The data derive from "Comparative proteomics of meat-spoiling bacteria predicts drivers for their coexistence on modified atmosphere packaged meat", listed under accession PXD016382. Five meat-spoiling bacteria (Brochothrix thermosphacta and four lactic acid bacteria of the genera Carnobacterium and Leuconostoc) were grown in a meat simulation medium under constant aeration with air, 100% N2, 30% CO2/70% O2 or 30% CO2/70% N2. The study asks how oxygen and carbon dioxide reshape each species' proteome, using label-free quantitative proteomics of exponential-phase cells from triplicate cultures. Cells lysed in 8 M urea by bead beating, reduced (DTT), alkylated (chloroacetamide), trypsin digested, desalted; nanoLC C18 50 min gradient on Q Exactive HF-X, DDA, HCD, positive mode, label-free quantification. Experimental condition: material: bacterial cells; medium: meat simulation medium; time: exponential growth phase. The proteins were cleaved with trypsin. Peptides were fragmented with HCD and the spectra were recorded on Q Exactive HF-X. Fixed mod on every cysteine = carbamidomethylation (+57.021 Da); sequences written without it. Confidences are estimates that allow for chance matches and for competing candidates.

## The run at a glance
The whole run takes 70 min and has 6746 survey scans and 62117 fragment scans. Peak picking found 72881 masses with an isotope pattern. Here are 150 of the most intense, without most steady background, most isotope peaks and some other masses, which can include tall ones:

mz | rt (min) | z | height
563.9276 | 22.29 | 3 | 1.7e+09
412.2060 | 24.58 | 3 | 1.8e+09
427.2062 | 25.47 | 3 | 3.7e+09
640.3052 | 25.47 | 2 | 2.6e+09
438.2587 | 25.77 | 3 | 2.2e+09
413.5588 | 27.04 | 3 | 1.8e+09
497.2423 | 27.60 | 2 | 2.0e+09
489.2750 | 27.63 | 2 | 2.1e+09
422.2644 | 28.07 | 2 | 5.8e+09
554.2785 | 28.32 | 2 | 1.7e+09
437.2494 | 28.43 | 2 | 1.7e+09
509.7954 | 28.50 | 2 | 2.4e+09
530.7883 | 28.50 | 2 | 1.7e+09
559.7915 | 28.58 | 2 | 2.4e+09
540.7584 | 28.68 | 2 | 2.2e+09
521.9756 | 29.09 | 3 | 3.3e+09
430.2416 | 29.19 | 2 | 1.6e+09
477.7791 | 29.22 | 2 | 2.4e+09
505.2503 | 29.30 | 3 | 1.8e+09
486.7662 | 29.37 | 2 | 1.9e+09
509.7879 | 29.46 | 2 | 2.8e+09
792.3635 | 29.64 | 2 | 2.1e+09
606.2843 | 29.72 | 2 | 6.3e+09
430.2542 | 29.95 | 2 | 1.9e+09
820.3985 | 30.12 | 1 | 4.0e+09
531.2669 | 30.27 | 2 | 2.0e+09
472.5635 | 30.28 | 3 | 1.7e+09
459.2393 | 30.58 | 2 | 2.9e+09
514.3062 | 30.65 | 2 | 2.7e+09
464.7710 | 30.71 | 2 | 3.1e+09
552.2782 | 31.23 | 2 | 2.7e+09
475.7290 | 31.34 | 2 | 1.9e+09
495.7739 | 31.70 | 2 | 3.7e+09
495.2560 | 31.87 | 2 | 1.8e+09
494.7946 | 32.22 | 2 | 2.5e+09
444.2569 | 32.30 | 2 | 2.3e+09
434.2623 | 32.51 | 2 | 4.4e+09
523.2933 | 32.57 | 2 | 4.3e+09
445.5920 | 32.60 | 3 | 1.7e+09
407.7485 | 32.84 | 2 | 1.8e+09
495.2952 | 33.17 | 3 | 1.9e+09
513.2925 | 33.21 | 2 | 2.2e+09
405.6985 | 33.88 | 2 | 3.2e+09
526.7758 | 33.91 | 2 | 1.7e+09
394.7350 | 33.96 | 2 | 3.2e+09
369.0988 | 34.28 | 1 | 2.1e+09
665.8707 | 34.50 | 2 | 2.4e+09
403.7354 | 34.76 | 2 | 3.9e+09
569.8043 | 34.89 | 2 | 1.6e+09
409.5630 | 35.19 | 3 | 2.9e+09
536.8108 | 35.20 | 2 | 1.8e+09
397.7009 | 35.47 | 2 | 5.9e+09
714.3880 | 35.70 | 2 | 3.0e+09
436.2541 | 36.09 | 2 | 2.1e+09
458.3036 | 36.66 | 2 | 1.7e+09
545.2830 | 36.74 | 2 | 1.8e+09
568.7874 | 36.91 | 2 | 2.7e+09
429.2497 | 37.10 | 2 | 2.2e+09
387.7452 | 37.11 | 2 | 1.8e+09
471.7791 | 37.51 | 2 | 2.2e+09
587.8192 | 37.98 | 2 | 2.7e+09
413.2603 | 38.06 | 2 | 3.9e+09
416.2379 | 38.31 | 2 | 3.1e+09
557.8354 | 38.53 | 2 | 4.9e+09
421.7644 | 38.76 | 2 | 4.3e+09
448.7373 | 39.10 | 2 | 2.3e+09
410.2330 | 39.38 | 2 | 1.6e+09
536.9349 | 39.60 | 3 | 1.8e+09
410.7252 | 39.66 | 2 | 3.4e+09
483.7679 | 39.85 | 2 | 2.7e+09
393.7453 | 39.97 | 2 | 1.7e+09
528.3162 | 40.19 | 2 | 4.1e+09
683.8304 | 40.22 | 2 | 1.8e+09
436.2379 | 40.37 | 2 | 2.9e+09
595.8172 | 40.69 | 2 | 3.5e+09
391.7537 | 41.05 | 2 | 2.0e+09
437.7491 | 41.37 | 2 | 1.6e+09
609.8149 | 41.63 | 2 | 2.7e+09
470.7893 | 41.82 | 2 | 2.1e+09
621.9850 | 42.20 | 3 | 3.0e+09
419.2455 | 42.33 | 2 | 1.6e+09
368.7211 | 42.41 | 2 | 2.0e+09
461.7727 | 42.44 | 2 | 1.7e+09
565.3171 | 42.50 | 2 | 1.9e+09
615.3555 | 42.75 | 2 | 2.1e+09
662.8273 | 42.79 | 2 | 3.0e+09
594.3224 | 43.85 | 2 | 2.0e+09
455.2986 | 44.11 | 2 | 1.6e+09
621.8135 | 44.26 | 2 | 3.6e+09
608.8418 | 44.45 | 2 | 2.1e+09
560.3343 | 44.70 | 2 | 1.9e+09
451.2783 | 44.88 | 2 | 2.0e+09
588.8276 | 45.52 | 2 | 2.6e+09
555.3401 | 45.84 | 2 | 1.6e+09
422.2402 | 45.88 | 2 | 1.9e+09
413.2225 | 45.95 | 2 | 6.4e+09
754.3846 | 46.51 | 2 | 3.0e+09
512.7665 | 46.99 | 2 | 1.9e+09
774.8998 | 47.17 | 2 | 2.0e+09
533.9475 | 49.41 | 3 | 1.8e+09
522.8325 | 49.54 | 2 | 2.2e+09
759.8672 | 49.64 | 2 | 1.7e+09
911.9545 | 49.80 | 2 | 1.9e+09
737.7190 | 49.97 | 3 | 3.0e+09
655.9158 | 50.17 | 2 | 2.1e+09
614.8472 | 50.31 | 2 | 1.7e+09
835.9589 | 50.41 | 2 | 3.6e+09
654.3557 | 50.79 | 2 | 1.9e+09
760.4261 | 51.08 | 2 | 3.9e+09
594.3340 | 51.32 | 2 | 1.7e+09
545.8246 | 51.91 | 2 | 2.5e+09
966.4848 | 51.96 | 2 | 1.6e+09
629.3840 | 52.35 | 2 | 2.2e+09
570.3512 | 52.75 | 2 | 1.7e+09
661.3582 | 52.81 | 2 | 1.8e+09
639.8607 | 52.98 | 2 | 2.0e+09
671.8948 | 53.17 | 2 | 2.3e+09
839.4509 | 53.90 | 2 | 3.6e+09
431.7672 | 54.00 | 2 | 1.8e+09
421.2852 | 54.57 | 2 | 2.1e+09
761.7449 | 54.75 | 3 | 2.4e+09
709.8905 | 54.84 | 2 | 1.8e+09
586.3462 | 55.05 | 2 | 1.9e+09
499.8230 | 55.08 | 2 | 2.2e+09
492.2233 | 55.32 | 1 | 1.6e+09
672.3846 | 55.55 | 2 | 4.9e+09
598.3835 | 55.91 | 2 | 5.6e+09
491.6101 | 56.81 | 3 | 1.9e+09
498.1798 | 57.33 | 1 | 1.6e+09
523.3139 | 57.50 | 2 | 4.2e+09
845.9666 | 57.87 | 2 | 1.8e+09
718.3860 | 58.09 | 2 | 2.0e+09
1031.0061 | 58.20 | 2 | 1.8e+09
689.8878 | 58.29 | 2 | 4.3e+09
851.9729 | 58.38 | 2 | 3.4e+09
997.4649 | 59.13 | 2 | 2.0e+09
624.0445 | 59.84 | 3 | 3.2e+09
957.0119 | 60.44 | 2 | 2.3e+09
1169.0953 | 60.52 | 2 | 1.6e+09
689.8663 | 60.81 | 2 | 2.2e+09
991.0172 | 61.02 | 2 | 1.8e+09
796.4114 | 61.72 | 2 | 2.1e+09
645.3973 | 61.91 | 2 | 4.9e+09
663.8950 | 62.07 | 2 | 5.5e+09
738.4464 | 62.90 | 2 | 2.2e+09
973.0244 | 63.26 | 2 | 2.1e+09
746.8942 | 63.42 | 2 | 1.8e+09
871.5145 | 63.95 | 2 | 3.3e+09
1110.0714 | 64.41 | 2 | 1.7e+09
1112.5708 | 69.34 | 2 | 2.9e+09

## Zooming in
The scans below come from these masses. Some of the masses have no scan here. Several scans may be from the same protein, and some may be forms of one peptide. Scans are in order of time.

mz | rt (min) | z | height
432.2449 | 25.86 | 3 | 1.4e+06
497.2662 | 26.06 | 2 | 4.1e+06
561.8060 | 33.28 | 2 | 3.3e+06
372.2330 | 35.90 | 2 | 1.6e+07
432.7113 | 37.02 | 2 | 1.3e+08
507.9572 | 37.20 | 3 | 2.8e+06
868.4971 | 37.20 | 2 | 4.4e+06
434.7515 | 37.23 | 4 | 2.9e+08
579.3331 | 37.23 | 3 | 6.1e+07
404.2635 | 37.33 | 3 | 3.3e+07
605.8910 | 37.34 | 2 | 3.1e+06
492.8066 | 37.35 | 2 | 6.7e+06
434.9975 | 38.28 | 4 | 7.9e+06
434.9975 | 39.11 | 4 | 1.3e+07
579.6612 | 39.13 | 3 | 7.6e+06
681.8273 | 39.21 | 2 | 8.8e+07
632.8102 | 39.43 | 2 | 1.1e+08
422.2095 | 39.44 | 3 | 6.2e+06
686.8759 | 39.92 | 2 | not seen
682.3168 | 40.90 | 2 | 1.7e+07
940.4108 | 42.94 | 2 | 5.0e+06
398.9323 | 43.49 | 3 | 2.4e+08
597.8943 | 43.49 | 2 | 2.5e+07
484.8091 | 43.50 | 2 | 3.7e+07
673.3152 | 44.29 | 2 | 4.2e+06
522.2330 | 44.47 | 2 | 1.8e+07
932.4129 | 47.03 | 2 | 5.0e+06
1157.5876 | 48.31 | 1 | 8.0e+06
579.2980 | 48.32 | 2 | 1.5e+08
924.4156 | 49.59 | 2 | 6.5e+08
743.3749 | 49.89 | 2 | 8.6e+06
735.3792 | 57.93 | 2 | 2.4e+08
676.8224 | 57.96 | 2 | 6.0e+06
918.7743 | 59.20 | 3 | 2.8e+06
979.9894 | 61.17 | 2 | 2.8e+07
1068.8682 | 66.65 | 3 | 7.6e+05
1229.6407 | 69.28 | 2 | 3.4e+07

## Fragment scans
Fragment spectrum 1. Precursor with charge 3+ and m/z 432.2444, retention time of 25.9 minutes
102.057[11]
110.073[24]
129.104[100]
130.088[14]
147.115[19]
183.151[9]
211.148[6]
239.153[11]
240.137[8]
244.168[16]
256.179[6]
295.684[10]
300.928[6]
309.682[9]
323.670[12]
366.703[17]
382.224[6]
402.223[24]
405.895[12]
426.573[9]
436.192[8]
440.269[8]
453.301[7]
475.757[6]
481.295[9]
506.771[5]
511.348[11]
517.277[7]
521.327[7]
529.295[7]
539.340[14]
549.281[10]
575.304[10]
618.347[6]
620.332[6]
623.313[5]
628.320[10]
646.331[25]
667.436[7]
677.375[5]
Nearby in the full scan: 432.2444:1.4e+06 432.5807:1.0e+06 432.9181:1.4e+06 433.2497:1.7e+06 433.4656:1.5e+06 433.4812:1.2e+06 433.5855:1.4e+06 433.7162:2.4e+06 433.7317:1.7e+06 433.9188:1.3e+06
Peaks accounted for:
110.073: H immonium
129.104: y1-H2O+
130.088: y1-NH3+
147.115: y1+
244.168: y2+
309.682: b5++
366.703: b6++
382.224: b3+
402.223: b7++
426.573: precursor-NH3+++
453.301: a4+
475.757: b8++
481.295: b4+
517.277: b9-H2O++
618.347: b5+
677.375: y6+
Call: RPQVHNAFTPK, almost certain

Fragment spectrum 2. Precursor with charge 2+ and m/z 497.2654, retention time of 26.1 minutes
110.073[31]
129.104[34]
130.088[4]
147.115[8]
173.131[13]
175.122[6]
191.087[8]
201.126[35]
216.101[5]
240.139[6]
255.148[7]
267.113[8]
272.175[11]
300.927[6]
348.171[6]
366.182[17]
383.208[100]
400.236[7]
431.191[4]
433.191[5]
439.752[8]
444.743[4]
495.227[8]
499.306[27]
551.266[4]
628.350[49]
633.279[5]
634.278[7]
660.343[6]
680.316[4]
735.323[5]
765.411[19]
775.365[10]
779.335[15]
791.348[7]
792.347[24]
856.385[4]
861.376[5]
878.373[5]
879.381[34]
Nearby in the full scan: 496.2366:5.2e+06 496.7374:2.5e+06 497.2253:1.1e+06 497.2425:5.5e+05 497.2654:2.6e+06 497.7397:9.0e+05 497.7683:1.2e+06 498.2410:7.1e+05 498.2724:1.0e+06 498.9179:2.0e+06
Peaks accounted for:
110.073: H immonium
175.122: y1+
201.126: a2+
255.148: y2-NH3+
267.113: internal-HE
272.175: y2+
348.171: b3-H2O+
366.182: b3+
383.208: y6++
400.236: y3+
439.752: y7++
495.227: b4+
499.306: y4+
628.350: y5+
765.411: y6+
Call: DIHEVQPR, almost certain

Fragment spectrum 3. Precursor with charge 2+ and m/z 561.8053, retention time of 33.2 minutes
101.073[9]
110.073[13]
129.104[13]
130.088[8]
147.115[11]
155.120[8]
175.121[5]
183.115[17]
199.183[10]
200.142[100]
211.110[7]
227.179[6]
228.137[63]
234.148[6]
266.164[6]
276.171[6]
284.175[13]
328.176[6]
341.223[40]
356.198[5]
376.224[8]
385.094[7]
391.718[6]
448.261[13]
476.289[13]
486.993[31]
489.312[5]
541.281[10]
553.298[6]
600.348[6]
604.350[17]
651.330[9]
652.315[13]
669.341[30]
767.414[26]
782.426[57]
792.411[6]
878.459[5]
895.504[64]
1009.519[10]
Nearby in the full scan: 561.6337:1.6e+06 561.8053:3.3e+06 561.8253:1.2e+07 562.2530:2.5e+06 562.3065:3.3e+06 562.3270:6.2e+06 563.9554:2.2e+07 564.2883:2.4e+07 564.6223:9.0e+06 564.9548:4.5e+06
Peaks accounted for:
101.073: Q immonium
175.121: y1+
200.142: a2+
211.110: b2-NH3+
228.137: b2+
276.171: y2+
356.198: b3+
476.289: y4+
553.298: precursor-NH3++
604.350: y5+
767.414: y6+
1009.519: y8+
Call: INQYQSLTR, almost certain

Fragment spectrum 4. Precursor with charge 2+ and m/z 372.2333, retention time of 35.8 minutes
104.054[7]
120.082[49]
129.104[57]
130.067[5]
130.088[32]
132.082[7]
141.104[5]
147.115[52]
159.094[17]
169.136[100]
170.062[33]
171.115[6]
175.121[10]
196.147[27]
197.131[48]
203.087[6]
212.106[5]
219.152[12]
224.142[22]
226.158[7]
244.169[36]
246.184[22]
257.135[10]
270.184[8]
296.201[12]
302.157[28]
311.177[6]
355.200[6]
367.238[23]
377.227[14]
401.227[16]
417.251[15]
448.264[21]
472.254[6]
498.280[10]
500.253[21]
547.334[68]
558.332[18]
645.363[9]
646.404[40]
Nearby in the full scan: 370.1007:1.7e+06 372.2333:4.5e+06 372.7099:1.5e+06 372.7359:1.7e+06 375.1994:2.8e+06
Peaks accounted for:
104.054: M immonium
129.104: y1-H2O+
130.088: y1-NH3+
147.115: y1+
169.136: a2+
171.115: internal-VA
197.131: b2+
203.087: internal-AM
246.184: y2+
270.184: internal-VVA
296.201: b3+
302.157: internal-VAM
367.238: b4+
377.227: y3+
401.227: internal-VVAM
448.264: y4+
498.280: b5+
547.334: y5+
646.404: y6+
Call: PVVAMVK, almost certain

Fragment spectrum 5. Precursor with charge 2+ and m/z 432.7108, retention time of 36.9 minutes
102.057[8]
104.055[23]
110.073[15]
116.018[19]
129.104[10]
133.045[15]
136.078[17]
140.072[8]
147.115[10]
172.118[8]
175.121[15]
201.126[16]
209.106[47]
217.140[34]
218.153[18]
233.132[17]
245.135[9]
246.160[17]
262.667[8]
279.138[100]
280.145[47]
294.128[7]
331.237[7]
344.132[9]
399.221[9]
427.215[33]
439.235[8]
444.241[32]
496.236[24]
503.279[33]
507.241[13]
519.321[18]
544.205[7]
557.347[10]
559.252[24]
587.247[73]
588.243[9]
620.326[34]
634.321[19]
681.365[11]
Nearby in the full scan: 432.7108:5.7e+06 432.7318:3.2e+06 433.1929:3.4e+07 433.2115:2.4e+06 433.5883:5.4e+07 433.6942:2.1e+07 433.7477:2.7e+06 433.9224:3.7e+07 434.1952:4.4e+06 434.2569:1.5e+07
Peaks accounted for:
102.057: a1+
104.055: M immonium
175.121: y1+
246.160: y2+
344.132: b3-H2O+
503.279: y4+
634.321: y5+
Call: ETMAWAR, more likely than not

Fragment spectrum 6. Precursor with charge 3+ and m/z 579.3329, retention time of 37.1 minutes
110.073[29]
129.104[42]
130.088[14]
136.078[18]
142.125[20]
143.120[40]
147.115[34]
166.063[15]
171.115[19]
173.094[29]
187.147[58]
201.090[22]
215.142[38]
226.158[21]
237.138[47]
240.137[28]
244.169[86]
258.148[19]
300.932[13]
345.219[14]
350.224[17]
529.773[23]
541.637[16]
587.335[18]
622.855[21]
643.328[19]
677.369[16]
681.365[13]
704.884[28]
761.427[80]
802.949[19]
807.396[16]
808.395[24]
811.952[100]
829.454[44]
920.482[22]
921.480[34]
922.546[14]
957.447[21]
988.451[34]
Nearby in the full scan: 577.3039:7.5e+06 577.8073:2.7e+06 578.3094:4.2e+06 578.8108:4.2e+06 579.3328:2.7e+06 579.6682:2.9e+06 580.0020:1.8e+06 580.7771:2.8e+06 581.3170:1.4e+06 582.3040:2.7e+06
Relative to scan 1, the neutral mass is about 441.27 Da heavier. Shared peaks include scan 1's y1+, y2+ and y6+. Shifted by that mass, divided by the ion's charge: scan 1's b6++ to 587.335 (b10++ here), b7++ to 622.855 (b11++ here).
Peaks accounted for:
110.073: H immonium
129.104: y1-H2O+
130.088: y1-NH3+
147.115: y1+
187.147: a2+
215.142: b2+
226.158: y2-H2O+
237.138: internal-VH
244.169: y2+
345.219: y3+
541.637: y14+++
587.335: b10++
622.855: b11++
677.369: y6+
704.884: y12++
761.427: y13++
802.949: y14-H2O++
811.952: y14++
Call: ITINRPQVHNAFTPK, almost certain

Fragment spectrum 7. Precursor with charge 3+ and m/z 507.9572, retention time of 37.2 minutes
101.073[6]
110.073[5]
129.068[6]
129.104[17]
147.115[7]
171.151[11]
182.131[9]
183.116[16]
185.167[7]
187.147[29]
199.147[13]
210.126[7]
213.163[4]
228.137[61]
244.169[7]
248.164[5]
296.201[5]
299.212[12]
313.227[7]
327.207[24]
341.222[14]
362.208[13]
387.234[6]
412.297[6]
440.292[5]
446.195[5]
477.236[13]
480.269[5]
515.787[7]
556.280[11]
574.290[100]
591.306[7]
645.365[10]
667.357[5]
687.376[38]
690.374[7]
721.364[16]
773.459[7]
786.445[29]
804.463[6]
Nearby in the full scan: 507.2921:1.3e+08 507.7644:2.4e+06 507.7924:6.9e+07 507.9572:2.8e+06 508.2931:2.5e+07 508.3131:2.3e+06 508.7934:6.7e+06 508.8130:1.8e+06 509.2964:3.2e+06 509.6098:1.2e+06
Compared with scan 6, the neutral mass is about 214.13 Da lighter. The peaks in common include scan 6's y1+ and y2+. Shifted by that mass, divided by the ion's charge: that scan's b10++ to 480.269 (b8++ here), b11++ to 515.787 (b9++ here).
Peaks accounted for:
101.073: Q immonium
110.073: H immonium
129.104: y1-H2O+
147.115: y1+
210.126: b2-H2O+
228.137: b2+
244.169: y2+
327.207: y3-H2O+
480.269: b8++
515.787: b9++
Call: INRPQVHNAFTPK, about even

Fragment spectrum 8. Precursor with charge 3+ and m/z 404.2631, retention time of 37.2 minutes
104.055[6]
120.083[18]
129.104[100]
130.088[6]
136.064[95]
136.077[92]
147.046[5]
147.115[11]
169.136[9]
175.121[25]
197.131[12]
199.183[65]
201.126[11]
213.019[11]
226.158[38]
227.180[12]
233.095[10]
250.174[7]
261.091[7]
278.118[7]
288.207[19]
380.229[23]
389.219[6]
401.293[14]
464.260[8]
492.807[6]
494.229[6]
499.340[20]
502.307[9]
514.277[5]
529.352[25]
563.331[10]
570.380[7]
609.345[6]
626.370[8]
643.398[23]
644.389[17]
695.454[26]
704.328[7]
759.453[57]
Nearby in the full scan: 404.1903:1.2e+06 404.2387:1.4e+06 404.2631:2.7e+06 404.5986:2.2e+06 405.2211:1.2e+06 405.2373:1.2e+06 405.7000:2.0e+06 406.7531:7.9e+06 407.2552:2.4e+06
Peaks accounted for:
104.055: M immonium
129.104: y1-H2O+
130.088: y1-NH3+
147.115: y1+
199.183: a2+
227.180: b2+
380.229: y7++
464.260: y4+
492.807: y9++
514.277: internal-PVVAM(+15.99)
563.331: y5+
695.454: y7-CH4SO+
759.453: y7+
Call: IIPKPVVAM(+15.99)VK, almost certain

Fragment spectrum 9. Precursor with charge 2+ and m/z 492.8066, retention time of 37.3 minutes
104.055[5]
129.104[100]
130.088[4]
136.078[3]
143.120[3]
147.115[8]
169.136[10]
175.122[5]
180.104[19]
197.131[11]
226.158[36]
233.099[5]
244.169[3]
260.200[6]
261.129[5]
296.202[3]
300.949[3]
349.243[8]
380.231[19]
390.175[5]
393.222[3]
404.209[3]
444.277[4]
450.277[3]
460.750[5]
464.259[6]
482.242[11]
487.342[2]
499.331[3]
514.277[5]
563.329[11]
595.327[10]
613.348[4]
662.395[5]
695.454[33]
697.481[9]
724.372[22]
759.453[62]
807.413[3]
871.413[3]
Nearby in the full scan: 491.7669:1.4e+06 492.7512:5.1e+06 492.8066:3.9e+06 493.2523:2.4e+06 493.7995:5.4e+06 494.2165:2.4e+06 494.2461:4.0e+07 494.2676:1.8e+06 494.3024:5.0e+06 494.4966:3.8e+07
Compared with scan 8, this peptide measures about 226.17 Da lighter. The two peak together, so the shorter may have broken off the longer in the ion source. Shared peaks include scan 8's y1+, y4+, y5+, y7+ and y7++.
Peaks accounted for:
104.055: M immonium
129.104: y1-H2O+
130.088: y1-NH3+
147.115: y1+
226.158: b2+
296.202: internal-PVV
380.231: y7++
393.222: y3+
444.277: y8++
464.259: y4+
499.331: y5-CH4SO+
514.277: internal-PVVAM(+15.99)
563.329: y5+
613.348: internal-PVVAM(+15.99)V
662.395: y6+
695.454: y7-CH4SO+
759.453: y7+
Call: PKPVVAM(+15.99)VK, almost certain

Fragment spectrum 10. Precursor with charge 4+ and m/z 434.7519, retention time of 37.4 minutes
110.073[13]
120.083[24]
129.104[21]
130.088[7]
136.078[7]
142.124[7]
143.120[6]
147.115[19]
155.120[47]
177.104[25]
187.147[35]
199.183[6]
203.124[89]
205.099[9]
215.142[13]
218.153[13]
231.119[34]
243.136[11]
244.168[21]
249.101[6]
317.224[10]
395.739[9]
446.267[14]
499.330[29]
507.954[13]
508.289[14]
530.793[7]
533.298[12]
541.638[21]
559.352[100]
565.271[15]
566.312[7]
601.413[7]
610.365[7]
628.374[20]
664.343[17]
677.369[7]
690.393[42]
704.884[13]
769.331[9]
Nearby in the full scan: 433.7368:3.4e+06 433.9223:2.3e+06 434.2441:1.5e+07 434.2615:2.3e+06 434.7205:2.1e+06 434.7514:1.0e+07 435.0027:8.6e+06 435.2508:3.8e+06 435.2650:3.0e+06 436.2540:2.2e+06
Same neutral mass as scan 6, at another charge and at about the same time. Shared peaks include that scan's b2+, y1+, y2+, y6+, y12++ and y14+++.
Peaks accounted for:
110.073: H immonium
120.083: F immonium
129.104: y1-H2O+
130.088: y1-NH3+
147.115: y1+
187.147: a2+
215.142: b2+
244.168: y2+
507.954: y13+++
508.289: y13+++ M+1
541.638: y14+++
677.369: y6+
704.884: y12++
Call: ITINRPQVHNAFTPK, highly likely

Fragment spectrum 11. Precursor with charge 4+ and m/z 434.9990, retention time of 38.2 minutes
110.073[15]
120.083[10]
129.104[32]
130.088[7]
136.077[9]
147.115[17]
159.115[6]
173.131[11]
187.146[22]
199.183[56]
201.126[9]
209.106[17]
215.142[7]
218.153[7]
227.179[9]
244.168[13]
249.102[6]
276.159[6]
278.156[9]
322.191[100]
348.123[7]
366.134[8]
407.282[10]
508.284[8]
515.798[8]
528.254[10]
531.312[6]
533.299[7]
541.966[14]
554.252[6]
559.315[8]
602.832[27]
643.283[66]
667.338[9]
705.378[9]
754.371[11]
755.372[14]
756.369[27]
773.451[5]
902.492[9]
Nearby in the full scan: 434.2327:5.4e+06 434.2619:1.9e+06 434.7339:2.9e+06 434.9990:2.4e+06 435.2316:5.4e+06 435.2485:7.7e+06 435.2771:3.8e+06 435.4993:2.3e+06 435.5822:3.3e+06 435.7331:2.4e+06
Peaks accounted for:
110.073: H immonium
120.083: F immonium
129.104: y1-H2O+
130.088: y1-NH3+
147.115: y1+
187.146: a2+
215.142: b2+
244.168: y2+
508.284: y13+++
541.966: y14+++
705.378: y12++
Call: ITIN(+0.98)RPQVHNAFTPK, less likely / ITINRPQVHN(+0.98)AFTPK, less likely

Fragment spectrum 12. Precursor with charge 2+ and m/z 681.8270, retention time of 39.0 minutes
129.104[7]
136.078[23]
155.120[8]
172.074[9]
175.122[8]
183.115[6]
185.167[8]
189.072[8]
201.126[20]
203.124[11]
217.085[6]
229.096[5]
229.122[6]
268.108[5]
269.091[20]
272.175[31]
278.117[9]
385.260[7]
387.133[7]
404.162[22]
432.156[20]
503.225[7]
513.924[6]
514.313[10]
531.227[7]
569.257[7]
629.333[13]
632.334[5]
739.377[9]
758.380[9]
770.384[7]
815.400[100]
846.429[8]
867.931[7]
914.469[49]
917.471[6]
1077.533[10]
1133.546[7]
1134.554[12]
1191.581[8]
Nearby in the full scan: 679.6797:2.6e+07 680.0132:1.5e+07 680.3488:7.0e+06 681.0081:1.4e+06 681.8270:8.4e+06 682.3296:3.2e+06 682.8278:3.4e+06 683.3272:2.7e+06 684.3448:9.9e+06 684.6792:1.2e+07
Peaks accounted for:
136.078: Y immonium
172.074: b2+
175.122: y1+
229.096: b3+
268.108: b4-H2O+
269.091: b4-NH3+
272.175: y2+
278.117: internal-GGY
385.260: y3+
432.156: b5-NH3+
531.227: b6-NH3+
629.333: y5+
758.380: y6+
815.400: y7+
914.469: y8+
1077.533: y9+
1134.554: y10+
1191.581: y11+
Call: GNGGYVGEDEIPR, almost certain

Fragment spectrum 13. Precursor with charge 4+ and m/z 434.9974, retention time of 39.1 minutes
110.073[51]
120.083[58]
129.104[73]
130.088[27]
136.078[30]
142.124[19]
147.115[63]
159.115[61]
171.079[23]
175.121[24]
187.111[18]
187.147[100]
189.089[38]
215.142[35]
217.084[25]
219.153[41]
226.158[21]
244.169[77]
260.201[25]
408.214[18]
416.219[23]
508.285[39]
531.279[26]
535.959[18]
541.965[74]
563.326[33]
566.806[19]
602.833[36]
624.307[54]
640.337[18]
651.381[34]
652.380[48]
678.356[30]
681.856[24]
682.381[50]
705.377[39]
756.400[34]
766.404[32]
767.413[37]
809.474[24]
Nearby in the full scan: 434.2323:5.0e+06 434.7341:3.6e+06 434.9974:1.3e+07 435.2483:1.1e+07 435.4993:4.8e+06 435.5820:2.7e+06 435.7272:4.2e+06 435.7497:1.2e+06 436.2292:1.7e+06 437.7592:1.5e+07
Against scan 10, the neutral mass is about 0.98 Da heavier. The peaks in common include scan 10's b2+, y1+ and y2+. Moved by the same mass, divided by the ion's charge: scan 10's y6+ to 678.356, y12++ to 705.377, y13+++ to 508.285, y14+++ to 541.965.
Peaks accounted for:
110.073: H immonium
120.083: F immonium
129.104: y1-H2O+
130.088: y1-NH3+
147.115: y1+
187.147: a2+
215.142: b2+
226.158: y2-H2O+
244.169: y2+
408.214: y7++
508.285: y13+++
541.965: y14+++
563.326: y5+
678.356: y6+
705.377: y12++
Call: ITINRPQVHN(+0.98)AFTPK, almost certain

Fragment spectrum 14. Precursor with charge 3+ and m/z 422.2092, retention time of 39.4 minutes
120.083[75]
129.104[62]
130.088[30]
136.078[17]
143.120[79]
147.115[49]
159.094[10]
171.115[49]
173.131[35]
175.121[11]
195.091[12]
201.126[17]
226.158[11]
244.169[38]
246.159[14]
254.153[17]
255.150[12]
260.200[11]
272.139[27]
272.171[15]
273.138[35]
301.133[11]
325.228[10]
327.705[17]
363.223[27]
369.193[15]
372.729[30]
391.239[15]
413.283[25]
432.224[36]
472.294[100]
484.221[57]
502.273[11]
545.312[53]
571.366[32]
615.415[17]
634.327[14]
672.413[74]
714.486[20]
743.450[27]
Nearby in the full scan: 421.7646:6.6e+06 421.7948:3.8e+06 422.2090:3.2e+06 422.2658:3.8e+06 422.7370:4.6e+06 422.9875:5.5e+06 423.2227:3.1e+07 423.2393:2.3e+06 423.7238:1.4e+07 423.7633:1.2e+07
Peaks accounted for:
120.083: F immonium
129.104: y1-H2O+
130.088: y1-NH3+
147.115: y1+
226.158: y2-H2O+
244.169: y2+
272.139: b2+
369.193: b3+
391.239: y3+
484.221: b4+
502.273: y4-NH3+
634.327: y5+
Call: RDPDFDQFPK, almost certain
Looks chimeric with: VATVSLPR, 2+, precursor 421.76. Ions: b2+ 171.115, y1+ 175.121, y4+ 472.294, y5+ 571.366, y6+ 672.413, y7+ 743.450

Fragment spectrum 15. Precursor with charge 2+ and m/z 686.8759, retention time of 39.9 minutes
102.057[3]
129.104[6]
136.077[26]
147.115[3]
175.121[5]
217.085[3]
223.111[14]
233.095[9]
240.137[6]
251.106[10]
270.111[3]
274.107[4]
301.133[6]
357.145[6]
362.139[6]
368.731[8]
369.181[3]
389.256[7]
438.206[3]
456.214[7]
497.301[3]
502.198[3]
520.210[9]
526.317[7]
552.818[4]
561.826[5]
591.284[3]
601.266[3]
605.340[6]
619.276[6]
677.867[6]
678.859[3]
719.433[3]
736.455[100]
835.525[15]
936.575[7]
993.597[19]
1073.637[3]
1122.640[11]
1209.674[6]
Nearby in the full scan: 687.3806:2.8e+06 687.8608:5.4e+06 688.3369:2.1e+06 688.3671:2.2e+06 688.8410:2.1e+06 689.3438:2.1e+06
Peaks accounted for:
102.057: E immonium
136.077: Y immonium
175.121: y1+
217.085: internal-SE
223.111: a2+
233.095: b2-H2O+
251.106: b2+
274.107: internal-SEG
362.139: b3-H2O+
368.731: y6++
389.256: y3+
497.301: y9++
520.210: b5-H2O+
526.317: y4+
552.818: y10-H2O++
561.826: y10++
605.340: y11++
619.276: b6-H2O+
677.867: precursor-H2O++
719.433: y6-NH3+
736.455: y6+
835.525: y7+
936.575: y8+
993.597: y9+
1122.640: y10+
1209.674: y11+
Call: YSEGTVPLHTLR, almost certain

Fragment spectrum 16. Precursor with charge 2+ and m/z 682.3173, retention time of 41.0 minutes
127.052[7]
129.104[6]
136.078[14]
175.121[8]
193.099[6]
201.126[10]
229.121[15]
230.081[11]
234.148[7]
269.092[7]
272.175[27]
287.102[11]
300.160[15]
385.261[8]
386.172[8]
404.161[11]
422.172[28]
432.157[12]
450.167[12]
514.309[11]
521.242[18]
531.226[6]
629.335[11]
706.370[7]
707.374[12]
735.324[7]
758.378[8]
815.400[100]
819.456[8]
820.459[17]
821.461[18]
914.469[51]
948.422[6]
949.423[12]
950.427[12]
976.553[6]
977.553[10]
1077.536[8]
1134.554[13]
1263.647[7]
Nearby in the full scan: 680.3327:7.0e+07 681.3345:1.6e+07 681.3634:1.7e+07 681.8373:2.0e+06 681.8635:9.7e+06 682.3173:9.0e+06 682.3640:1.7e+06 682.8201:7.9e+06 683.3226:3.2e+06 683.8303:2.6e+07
Against scan 12, the neutral mass is about 0.98 Da heavier. Shared peaks include scan 12's y2+, y3+, y5+, y6+, y7+, y8+, y9+ and y10+. Shifted by that mass: that scan's b3+ to 230.081.
Peaks accounted for:
136.078: Y immonium
175.121: y1+
230.081: b3+
269.092: b4-H2O+
272.175: y2+
287.102: b4+
385.261: y3+
422.172: a5+
432.157: b5-H2O+
450.167: b5+
514.309: y4+
531.226: b6-H2O+
629.335: y5+
758.378: y6+
815.400: y7+
914.469: y8+
1077.536: y9+
1134.554: y10+
Call: GN(+0.98)GGYVGEDEIPR, highly likely

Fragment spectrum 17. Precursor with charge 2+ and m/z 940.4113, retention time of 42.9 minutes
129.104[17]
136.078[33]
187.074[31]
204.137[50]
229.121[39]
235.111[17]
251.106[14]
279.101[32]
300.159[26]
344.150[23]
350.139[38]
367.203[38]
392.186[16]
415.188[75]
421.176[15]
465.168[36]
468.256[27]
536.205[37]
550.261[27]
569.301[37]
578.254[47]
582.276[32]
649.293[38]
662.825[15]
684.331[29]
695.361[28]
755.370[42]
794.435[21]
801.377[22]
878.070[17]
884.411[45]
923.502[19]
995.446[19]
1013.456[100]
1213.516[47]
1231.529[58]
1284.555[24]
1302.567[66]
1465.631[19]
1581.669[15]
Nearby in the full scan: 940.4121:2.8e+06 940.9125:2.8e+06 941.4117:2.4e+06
Peaks accounted for:
129.104: y1-H2O+
136.078: Y immonium
187.074: b2+
204.137: y2+
229.121: internal-DI
235.111: internal-YA
251.106: internal-DY-CO
279.101: internal-DY
300.159: b3+
344.150: internal-DID
350.139: internal-DYA
367.203: y3+
392.186: internal-IDY
415.188: b4+
468.256: y4+
550.261: a5+
569.301: y5+
578.254: b5+
649.293: b6+
684.331: y6+
755.370: y7+
884.411: y8+
995.446: y9-H2O+
1013.456: y9+
1213.516: y10-H2O+
1231.529: y10+
1284.555: y11-H2O+
1302.567: y11+
1465.631: y12+
Call: ADIDYAW(+31.99)EEADTTYGK, highly likely

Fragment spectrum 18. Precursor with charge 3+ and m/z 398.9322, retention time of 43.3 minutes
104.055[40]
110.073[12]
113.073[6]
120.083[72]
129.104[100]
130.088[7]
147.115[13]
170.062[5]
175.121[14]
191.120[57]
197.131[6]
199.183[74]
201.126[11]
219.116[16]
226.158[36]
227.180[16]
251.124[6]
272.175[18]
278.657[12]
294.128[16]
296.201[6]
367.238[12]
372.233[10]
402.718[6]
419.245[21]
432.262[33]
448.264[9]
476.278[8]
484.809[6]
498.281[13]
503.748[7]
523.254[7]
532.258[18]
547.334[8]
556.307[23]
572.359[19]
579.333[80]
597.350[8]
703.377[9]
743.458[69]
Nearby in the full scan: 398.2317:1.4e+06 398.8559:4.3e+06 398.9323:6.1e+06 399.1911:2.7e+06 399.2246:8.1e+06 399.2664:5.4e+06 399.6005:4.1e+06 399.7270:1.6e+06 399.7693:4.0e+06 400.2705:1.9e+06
Relative to scan 8, this peptide measures about 15.99 Da lighter. The peaks in common include that scan's b2+ and y1+. Moved by the same mass, divided by the ion's charge: scan 8's y4+ to 448.264, y5+ to 547.334, y7+ to 743.458, y7++ to 372.233, y9++ to 484.809.
Peaks accounted for:
104.055: M immonium
129.104: y1-H2O+
130.088: y1-NH3+
147.115: y1+
199.183: a2+
227.180: b2+
296.201: internal-PVV
367.238: internal-PVVA
372.233: y7++
448.264: y4+
484.809: y9++
498.281: internal-PVVAM
547.334: y5+
597.350: internal-PVVAMV
743.458: y7+
Call: IIPKPVVAMVK, almost certain

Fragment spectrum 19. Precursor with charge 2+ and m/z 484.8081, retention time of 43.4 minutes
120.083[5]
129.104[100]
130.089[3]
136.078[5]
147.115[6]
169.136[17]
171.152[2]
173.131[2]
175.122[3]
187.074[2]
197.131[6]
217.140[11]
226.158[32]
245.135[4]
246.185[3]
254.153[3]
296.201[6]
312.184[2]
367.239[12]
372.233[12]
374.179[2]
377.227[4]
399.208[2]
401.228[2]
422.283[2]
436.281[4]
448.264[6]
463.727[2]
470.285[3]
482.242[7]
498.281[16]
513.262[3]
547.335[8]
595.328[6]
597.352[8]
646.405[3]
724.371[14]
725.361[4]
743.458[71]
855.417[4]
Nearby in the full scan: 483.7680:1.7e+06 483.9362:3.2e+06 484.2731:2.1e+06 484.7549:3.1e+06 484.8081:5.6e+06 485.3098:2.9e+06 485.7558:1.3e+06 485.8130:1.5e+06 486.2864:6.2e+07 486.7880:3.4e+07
Relative to scan 9, the neutral mass is about 16.00 Da lighter. Recurring here: that scan's b2+ and y1+. Shifted by that mass: that scan's y3+ to 377.227, y4+ to 448.264, y5+ to 547.335, y6+ to 646.405, y7+ to 743.458.
Peaks accounted for:
129.104: y1-H2O+
130.089: y1-NH3+
147.115: y1+
226.158: b2+
246.185: y2+
296.201: internal-PVV
367.239: internal-PVVA
372.233: y7++
377.227: y3+
401.228: internal-VVAM
422.283: b4+
436.281: y8++
448.264: y4+
498.281: internal-PVVAM
547.335: y5+
597.352: internal-PVVAMV
646.405: y6+
743.458: y7+
Call: PKPVVAMVK, almost certain

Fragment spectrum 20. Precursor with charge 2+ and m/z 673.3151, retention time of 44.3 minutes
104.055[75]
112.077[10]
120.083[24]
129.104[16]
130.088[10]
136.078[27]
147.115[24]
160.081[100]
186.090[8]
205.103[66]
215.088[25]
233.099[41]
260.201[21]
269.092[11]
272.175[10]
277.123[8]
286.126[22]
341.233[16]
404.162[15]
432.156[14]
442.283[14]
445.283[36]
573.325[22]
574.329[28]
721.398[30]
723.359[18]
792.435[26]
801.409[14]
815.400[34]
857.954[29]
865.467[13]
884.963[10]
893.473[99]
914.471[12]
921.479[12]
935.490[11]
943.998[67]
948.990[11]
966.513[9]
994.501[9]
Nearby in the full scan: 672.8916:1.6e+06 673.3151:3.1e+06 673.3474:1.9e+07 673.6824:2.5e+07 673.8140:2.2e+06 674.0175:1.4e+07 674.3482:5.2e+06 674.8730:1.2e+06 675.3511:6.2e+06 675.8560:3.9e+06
Peaks accounted for:
136.078: Y immonium
269.092: b4+
272.175: y2+
404.162: a5+
432.156: b5+
815.400: y7+
914.471: y8+
Call: GN(-17.03)GGYVGEDEIPR, less likely

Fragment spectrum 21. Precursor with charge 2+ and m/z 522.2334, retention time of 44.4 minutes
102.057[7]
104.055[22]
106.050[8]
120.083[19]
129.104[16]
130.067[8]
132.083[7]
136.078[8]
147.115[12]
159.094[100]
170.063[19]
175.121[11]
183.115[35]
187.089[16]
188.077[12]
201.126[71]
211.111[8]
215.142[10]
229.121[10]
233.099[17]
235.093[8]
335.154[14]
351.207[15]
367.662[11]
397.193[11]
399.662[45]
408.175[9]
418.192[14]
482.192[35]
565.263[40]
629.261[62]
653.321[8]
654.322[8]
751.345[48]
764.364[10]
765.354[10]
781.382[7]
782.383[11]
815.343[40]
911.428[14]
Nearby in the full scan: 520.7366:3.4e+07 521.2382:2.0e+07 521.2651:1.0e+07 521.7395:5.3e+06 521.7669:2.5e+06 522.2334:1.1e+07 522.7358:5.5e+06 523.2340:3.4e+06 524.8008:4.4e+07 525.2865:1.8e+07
Peaks accounted for:
102.057: a1+
104.055: M immonium
120.083: F immonium
159.094: W immonium
175.121: y1+
201.126: a2+
211.111: b2-H2O+
229.121: b2+
335.154: y2+
397.193: b3-H2O+
399.662: y5-NH3++
408.175: y5++
418.192: y3-CH4SO+
482.192: y3+
565.263: y4-CH4SO+
629.261: y4+
751.345: y5-CH4SO+
815.343: y5+
Call: EVWFM(+15.99)CR, almost certain

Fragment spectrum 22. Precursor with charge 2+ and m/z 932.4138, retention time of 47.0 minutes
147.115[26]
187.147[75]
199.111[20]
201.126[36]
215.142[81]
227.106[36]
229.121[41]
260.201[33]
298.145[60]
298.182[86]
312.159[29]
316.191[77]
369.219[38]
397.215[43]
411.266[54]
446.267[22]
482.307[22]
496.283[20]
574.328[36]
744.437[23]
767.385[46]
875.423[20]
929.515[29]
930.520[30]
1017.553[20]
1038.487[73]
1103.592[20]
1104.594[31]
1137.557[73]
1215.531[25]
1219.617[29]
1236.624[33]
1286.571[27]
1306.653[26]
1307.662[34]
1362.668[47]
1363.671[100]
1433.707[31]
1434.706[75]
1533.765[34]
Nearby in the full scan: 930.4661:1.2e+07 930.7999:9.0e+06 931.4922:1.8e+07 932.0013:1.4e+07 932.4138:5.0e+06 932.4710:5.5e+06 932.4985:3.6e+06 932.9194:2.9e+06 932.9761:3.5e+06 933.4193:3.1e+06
Peaks accounted for:
147.115: y1+
1215.531: y10+
1286.571: y11+
Call: ADIDYAW(+15.99)EEADTTYGK, less likely

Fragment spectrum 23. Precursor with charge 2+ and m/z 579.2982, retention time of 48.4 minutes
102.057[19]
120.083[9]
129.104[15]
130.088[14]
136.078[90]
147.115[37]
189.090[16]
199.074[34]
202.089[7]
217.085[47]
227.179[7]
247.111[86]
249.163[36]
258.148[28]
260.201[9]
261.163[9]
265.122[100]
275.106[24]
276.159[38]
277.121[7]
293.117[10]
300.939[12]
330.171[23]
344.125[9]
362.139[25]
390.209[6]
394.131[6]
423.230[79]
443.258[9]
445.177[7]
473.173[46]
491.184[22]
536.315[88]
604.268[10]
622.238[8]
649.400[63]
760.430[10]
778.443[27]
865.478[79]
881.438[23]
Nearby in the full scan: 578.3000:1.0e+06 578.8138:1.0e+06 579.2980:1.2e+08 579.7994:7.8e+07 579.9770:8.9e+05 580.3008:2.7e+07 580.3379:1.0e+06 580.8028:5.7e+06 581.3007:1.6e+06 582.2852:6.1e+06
Peaks accounted for:
102.057: a1+
120.083: F immonium
129.104: y1-H2O+
130.088: y1-NH3+
136.078: Y immonium
147.115: y1+
189.090: internal-SE-CO
199.074: internal-SE-H2O
217.085: internal-SE
227.179: internal-IL
258.148: y2-H2O+
261.163: internal-LF
265.122: a2+
275.106: b2-H2O+
276.159: y2+
277.121: internal-FE
293.117: b2+
330.171: internal-SEI
362.139: b3-H2O+
390.209: internal-LFE
423.230: y3+
443.258: internal-SEIL
491.184: b4-H2O+
536.315: y4+
604.268: b5-H2O+
649.400: y5+
760.430: y6-H2O+
778.443: y6+
865.478: y7+
Call: EYSEILFEK, almost certain

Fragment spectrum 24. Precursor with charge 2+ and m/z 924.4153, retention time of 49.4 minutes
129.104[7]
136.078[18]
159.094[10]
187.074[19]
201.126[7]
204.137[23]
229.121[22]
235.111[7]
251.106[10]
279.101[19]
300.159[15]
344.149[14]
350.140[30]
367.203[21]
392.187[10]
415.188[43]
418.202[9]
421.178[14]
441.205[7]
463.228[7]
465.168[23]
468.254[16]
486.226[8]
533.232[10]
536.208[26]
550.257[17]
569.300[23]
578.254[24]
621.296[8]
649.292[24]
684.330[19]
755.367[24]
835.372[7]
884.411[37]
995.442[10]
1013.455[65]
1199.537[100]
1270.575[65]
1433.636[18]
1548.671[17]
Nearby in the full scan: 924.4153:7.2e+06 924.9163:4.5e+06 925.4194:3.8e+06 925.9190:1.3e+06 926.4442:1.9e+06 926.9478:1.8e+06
Compared with scan 17, the neutral mass is about 31.99 Da lighter. Recurring here: that scan's y2+, y3+, y4+, y5+, y6+, y7+, y8+ and y9+. Shifted by that mass: that scan's y10+ to 1199.537, y11+ to 1270.575, y12+ to 1433.636.
Peaks accounted for:
129.104: y1-H2O+
136.078: Y immonium
159.094: W immonium
187.074: b2+
201.126: internal-DI-CO
204.137: y2+
229.121: internal-DI
235.111: internal-YA
251.106: internal-DY-CO
279.101: internal-DY
300.159: b3+
344.149: internal-DID
350.140: internal-DYA
367.203: y3+
392.187: internal-IDY
415.188: b4+
463.228: internal-IDYA
468.254: y4+
550.257: a5+
569.300: y5+
578.254: b5+
621.296: a6+
649.292: b6+
684.330: y6+
755.367: y7+
835.372: b7+
884.411: y8+
995.442: y9-H2O+
1013.455: y9+
1199.537: y10+
1270.575: y11+
1433.636: y12+
1548.671: y13+
Call: ADIDYAWEEADTTYGK, almost certain

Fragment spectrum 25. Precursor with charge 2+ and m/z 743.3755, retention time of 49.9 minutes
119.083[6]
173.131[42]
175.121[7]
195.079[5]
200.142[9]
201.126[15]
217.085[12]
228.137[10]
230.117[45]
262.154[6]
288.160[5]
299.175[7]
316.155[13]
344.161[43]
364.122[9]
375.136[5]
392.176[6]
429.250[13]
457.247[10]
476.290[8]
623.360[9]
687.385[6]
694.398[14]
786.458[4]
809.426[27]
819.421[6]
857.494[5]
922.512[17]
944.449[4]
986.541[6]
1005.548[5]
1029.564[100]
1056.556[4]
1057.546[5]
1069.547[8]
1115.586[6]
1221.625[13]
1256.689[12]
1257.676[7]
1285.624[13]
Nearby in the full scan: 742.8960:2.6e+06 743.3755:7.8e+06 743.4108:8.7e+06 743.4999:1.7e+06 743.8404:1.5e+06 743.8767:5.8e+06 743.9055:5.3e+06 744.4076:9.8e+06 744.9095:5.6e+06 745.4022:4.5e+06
Peaks accounted for:
173.131: a2+
175.121: y1+
201.126: b2+
262.154: y2+
288.160: b3+
316.155: internal-VSE
364.122: internal-SEM(+15.99)
476.290: y4+
623.360: y5+
694.398: y6+
809.426: y7+
922.512: y8+
1005.548: y9-CH4SO+
1069.547: y9+
1221.625: y11-CH4SO+
1285.624: y11+
Call: TVSEM(+15.99)IDAFTISR, more likely than not / TVSEM(+15.99)IDAFTLSR, less likely
Looks chimeric with: LNAAEEAVQEAAIR, 2+, precursor 742.90. Ions: b2+ 228.137, b3+ 299.175, y6+ 687.385, y7+ 786.458, y8+ 857.494, y9+ 986.541, y10+ 1115.586

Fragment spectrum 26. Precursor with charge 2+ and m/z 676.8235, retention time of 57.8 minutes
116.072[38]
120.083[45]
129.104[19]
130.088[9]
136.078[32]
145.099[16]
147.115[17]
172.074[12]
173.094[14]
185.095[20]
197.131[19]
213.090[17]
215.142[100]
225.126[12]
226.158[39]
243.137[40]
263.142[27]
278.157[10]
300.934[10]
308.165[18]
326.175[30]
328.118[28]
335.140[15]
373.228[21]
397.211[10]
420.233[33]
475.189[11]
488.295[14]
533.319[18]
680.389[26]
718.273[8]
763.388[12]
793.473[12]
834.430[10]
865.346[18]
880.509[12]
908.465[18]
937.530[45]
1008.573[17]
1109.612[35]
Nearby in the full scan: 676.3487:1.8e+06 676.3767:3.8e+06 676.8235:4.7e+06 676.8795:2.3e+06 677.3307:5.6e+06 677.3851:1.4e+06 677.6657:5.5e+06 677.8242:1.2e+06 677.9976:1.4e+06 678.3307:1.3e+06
Peaks accounted for:
116.072: y1+
120.083: F immonium
185.095: a2+
213.090: b2+
263.142: y2+
328.118: b3+
373.228: y3-H2O+
475.189: b4+
488.295: y4+
718.273: b6+
865.346: b7+
Call: DPDFDQFPKFP, almost certain
Looks chimeric with: EITAGSLFICIK, 2+, precursor 676.38. Ions: y1+ 147.115, b2+ 243.137, y3+ 420.233, y4+ 533.319, y5+ 680.389, y6+ 793.473, y7+ 880.509, y8+ 937.530, y9+ 1008.573, y10+ 1109.612

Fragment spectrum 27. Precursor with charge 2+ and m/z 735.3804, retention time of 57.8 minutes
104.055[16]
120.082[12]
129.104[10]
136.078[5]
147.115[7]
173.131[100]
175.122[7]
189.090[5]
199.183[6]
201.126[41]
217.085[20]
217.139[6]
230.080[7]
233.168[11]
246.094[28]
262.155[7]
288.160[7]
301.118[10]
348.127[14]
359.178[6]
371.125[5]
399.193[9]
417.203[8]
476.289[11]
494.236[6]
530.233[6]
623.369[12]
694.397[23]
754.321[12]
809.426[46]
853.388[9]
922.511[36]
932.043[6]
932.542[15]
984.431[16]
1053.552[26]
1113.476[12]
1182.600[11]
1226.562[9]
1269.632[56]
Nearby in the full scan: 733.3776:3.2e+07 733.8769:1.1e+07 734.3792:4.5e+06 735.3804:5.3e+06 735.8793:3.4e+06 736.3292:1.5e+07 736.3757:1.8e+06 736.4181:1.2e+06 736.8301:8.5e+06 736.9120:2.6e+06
Peaks accounted for:
104.055: M immonium
120.082: F immonium
173.131: a2+
175.122: y1+
189.090: internal-SE-CO
201.126: b2+
217.085: internal-SE
262.155: y2+
288.160: b3+
348.127: internal-SEM
399.193: b4-H2O+
417.203: b4+
476.289: y4+
530.233: b5-H2O+
694.397: y6+
809.426: y7+
922.511: y8+
1053.552: y9+
1182.600: y10+
1269.632: y11+
Call: TVSEMIDAFTISR, more likely than not / TVSEMIDAFTLSR, less likely
Looks chimeric with: MNLEMVMEMTDK, 2+, precursor 736.33. Ions: y1+ 147.115, b2+ 246.094, b3+ 359.178, y4+ 494.236, y6+ 754.321, y7+ 853.388, y8+ 984.431, y9+ 1113.476, y10+ 1226.562

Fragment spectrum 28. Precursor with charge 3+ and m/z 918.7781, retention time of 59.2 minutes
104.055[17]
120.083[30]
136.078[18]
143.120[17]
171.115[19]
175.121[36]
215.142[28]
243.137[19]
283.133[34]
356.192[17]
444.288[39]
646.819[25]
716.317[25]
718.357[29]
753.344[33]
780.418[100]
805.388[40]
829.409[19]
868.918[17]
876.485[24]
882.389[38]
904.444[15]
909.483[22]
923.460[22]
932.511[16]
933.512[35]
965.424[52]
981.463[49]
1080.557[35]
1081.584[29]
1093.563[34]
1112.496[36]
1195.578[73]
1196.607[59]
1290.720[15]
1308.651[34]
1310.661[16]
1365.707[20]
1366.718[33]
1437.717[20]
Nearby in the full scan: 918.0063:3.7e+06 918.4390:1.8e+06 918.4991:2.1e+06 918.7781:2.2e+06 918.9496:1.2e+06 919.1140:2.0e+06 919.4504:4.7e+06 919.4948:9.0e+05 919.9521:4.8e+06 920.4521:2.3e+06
Peaks accounted for:
120.083: F immonium
175.121: y1+
716.317: b7+
718.357: y7+
805.388: y8+
829.409: b8+
965.424: y9+
1112.496: y10+
Call: EDSDIGVIILTGAGDNAFCSGGDQSVR via the M+1 peak, highly likely

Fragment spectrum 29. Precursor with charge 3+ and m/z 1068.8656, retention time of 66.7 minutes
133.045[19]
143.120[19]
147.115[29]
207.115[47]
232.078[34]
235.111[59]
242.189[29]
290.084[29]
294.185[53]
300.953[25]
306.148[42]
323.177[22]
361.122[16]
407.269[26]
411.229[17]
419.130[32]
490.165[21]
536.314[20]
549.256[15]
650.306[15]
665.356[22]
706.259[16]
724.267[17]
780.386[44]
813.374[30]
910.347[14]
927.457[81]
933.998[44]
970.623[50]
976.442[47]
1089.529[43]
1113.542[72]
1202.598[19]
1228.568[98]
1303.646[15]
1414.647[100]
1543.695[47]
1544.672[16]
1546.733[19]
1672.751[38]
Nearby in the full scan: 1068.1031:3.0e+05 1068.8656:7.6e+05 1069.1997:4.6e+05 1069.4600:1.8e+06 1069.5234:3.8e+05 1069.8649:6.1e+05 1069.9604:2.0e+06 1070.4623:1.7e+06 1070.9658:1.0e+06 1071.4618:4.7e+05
Peaks accounted for:
147.115: y1+
549.256: y5+
650.306: y6+
813.374: y7+
976.442: y8+
1089.529: y9+
1202.598: y10+
1303.646: y11+
1546.733: y14+
Call: AAM(+15.99)NADTDGLAGIQQLAGDATLLYYTSDEAK via the M+1 peak, more likely than not / AAM(+15.99)N(+0.98)ADTDGLAGIQQLAGDATLLYYTSDEAK, less likely

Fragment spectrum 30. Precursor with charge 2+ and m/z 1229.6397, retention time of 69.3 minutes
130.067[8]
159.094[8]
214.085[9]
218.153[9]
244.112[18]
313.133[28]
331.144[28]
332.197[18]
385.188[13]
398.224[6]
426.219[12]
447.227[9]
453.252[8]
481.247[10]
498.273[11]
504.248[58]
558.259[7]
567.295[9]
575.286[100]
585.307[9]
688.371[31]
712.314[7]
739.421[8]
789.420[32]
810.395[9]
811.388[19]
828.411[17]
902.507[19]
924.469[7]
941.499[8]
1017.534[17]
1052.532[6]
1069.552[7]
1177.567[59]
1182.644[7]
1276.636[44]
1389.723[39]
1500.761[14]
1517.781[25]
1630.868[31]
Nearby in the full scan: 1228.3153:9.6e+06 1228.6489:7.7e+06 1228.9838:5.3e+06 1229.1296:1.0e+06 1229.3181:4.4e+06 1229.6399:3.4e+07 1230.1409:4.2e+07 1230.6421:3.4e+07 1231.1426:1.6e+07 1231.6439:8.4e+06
Peaks accounted for:
159.094: W immonium
218.153: y2+
244.112: b2+
313.133: b3-H2O+
331.144: b3+
332.197: y3+
426.219: b4-H2O+
447.227: y4+
504.248: y5+
558.259: y6-NH3+
575.286: y6+
688.371: y7+
712.314: b8-NH3+
789.420: y8+
810.395: b9-H2O+
811.388: b9-NH3+
828.411: b9+
902.507: y9+
924.469: b10-NH3+
941.499: b10+
1017.534: y10+
1052.532: b11-NH3+
1069.552: b11+
1177.567: y11+
1182.644: b12+
1276.636: y12+
1389.723: y13+
1500.761: y14-NH3+
1517.781: y14+
1630.868: y15+
Call: GWSIGGGNVLQLVCDLTIAGDNAK, almost certain

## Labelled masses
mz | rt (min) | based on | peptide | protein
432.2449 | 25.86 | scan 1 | RPQVHNAFTPK | menB
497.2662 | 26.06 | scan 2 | DIHEVQPR | Transmembrane protein (A0AAW8R6C0)
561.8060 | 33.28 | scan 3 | INQYQSLTR | Transmembrane protein (A0AAW8R6C0)
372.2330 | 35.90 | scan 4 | PVVAMVK | menB
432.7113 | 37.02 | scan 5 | ETMAWAR (uncertain) | menB, if the peptide is right
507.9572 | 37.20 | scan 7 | INRPQVHNAFTPK (uncertain) | menB, if the peptide is right
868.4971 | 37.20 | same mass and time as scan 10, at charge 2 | ITINRPQVHNAFTPK | menB
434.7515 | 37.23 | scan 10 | ITINRPQVHNAFTPK | menB
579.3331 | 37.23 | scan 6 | ITINRPQVHNAFTPK | menB
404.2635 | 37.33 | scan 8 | IIPKPVVAM(+15.99)VK | menB
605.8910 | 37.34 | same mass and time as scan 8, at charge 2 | IIPKPVVAM(+15.99)VK | menB
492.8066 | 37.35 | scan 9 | PKPVVAM(+15.99)VK | menB
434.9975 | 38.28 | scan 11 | ITIN(+0.98)RPQVHNAFTPK (only a guess) | menB, if the peptide is right
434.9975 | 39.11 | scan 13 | ITINRPQVHN(+0.98)AFTPK | menB
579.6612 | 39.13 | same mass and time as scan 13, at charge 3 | ITINRPQVHN(+0.98)AFTPK | menB
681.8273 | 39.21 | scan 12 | GNGGYVGEDEIPR | menB
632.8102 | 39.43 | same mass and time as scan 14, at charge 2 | RDPDFDQFPK | menB
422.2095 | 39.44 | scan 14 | RDPDFDQFPK | menB
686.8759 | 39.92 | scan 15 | YSEGTVPLHTLR | rpsC
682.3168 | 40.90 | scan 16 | GN(+0.98)GGYVGEDEIPR | menB
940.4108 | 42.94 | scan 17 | ADIDYAW(+31.99)EEADTTYGK | rpsC
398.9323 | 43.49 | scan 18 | IIPKPVVAMVK | menB
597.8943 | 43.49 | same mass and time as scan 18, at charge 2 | IIPKPVVAMVK | menB
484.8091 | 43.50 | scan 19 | PKPVVAMVK | menB
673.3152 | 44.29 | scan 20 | GN(-17.03)GGYVGEDEIPR (only a guess) | menB, if the peptide is right
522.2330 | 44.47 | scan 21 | EVWFM(+15.99)CR | menB
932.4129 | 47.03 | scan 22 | ADIDYAW(+15.99)EEADTTYGK (only a guess) | rpsC, if the peptide is right
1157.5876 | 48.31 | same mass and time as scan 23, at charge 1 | EYSEILFEK | menB
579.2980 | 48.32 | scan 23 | EYSEILFEK | menB
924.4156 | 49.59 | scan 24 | ADIDYAWEEADTTYGK | rpsC
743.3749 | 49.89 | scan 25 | TVSEM(+15.99)IDAFTISR (I or L uncertain) | menB
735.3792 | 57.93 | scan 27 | TVSEMIDAFTISR (I or L uncertain) | menB
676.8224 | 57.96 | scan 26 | DPDFDQFPKFP | menB
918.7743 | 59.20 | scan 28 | EDSDIGVIILTGAGDNAFCSGGDQSVR via the M+1 peak | menB
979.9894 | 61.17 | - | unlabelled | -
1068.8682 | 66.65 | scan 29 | AAM(+15.99)NADTDGLAGIQQLAGDATLLYYTSDEAK via the M+1 peak (uncertain) | menB
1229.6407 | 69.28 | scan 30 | GWSIGGGNVLQLVCDLTIAGDNAK | menB

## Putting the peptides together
- Scans 1, 4, 6, 8, 9, 10, 12, 13, 14, 16, 18, 19, 21, 23, 25, 26, 27, 28, 29 and 30: 14 peptides of 1,4-dihydroxy-2-naphthoyl-CoA synthase (menB, A0A2R8A3L4). These scans cover residues 10-18, 25-92, 104-138, 169-175, 221-251 and 261-272 of its 272 residues. Scans 5, 7, 11 and 20 may belong here too.
- Scans 2 and 3: 2 peptides of Transmembrane protein (MX635_02190, A0AAW8R6C0). These scans cover residues 275-283 and 361-368 of its 503 residues.
- Scans 15, 17 and 24: 2 peptides of Small ribosomal subunit protein uS3 (rpsC, A0A2R7ZUJ7). These scans cover residues 167-194 of its 218 residues. Scan 22 may belong here too.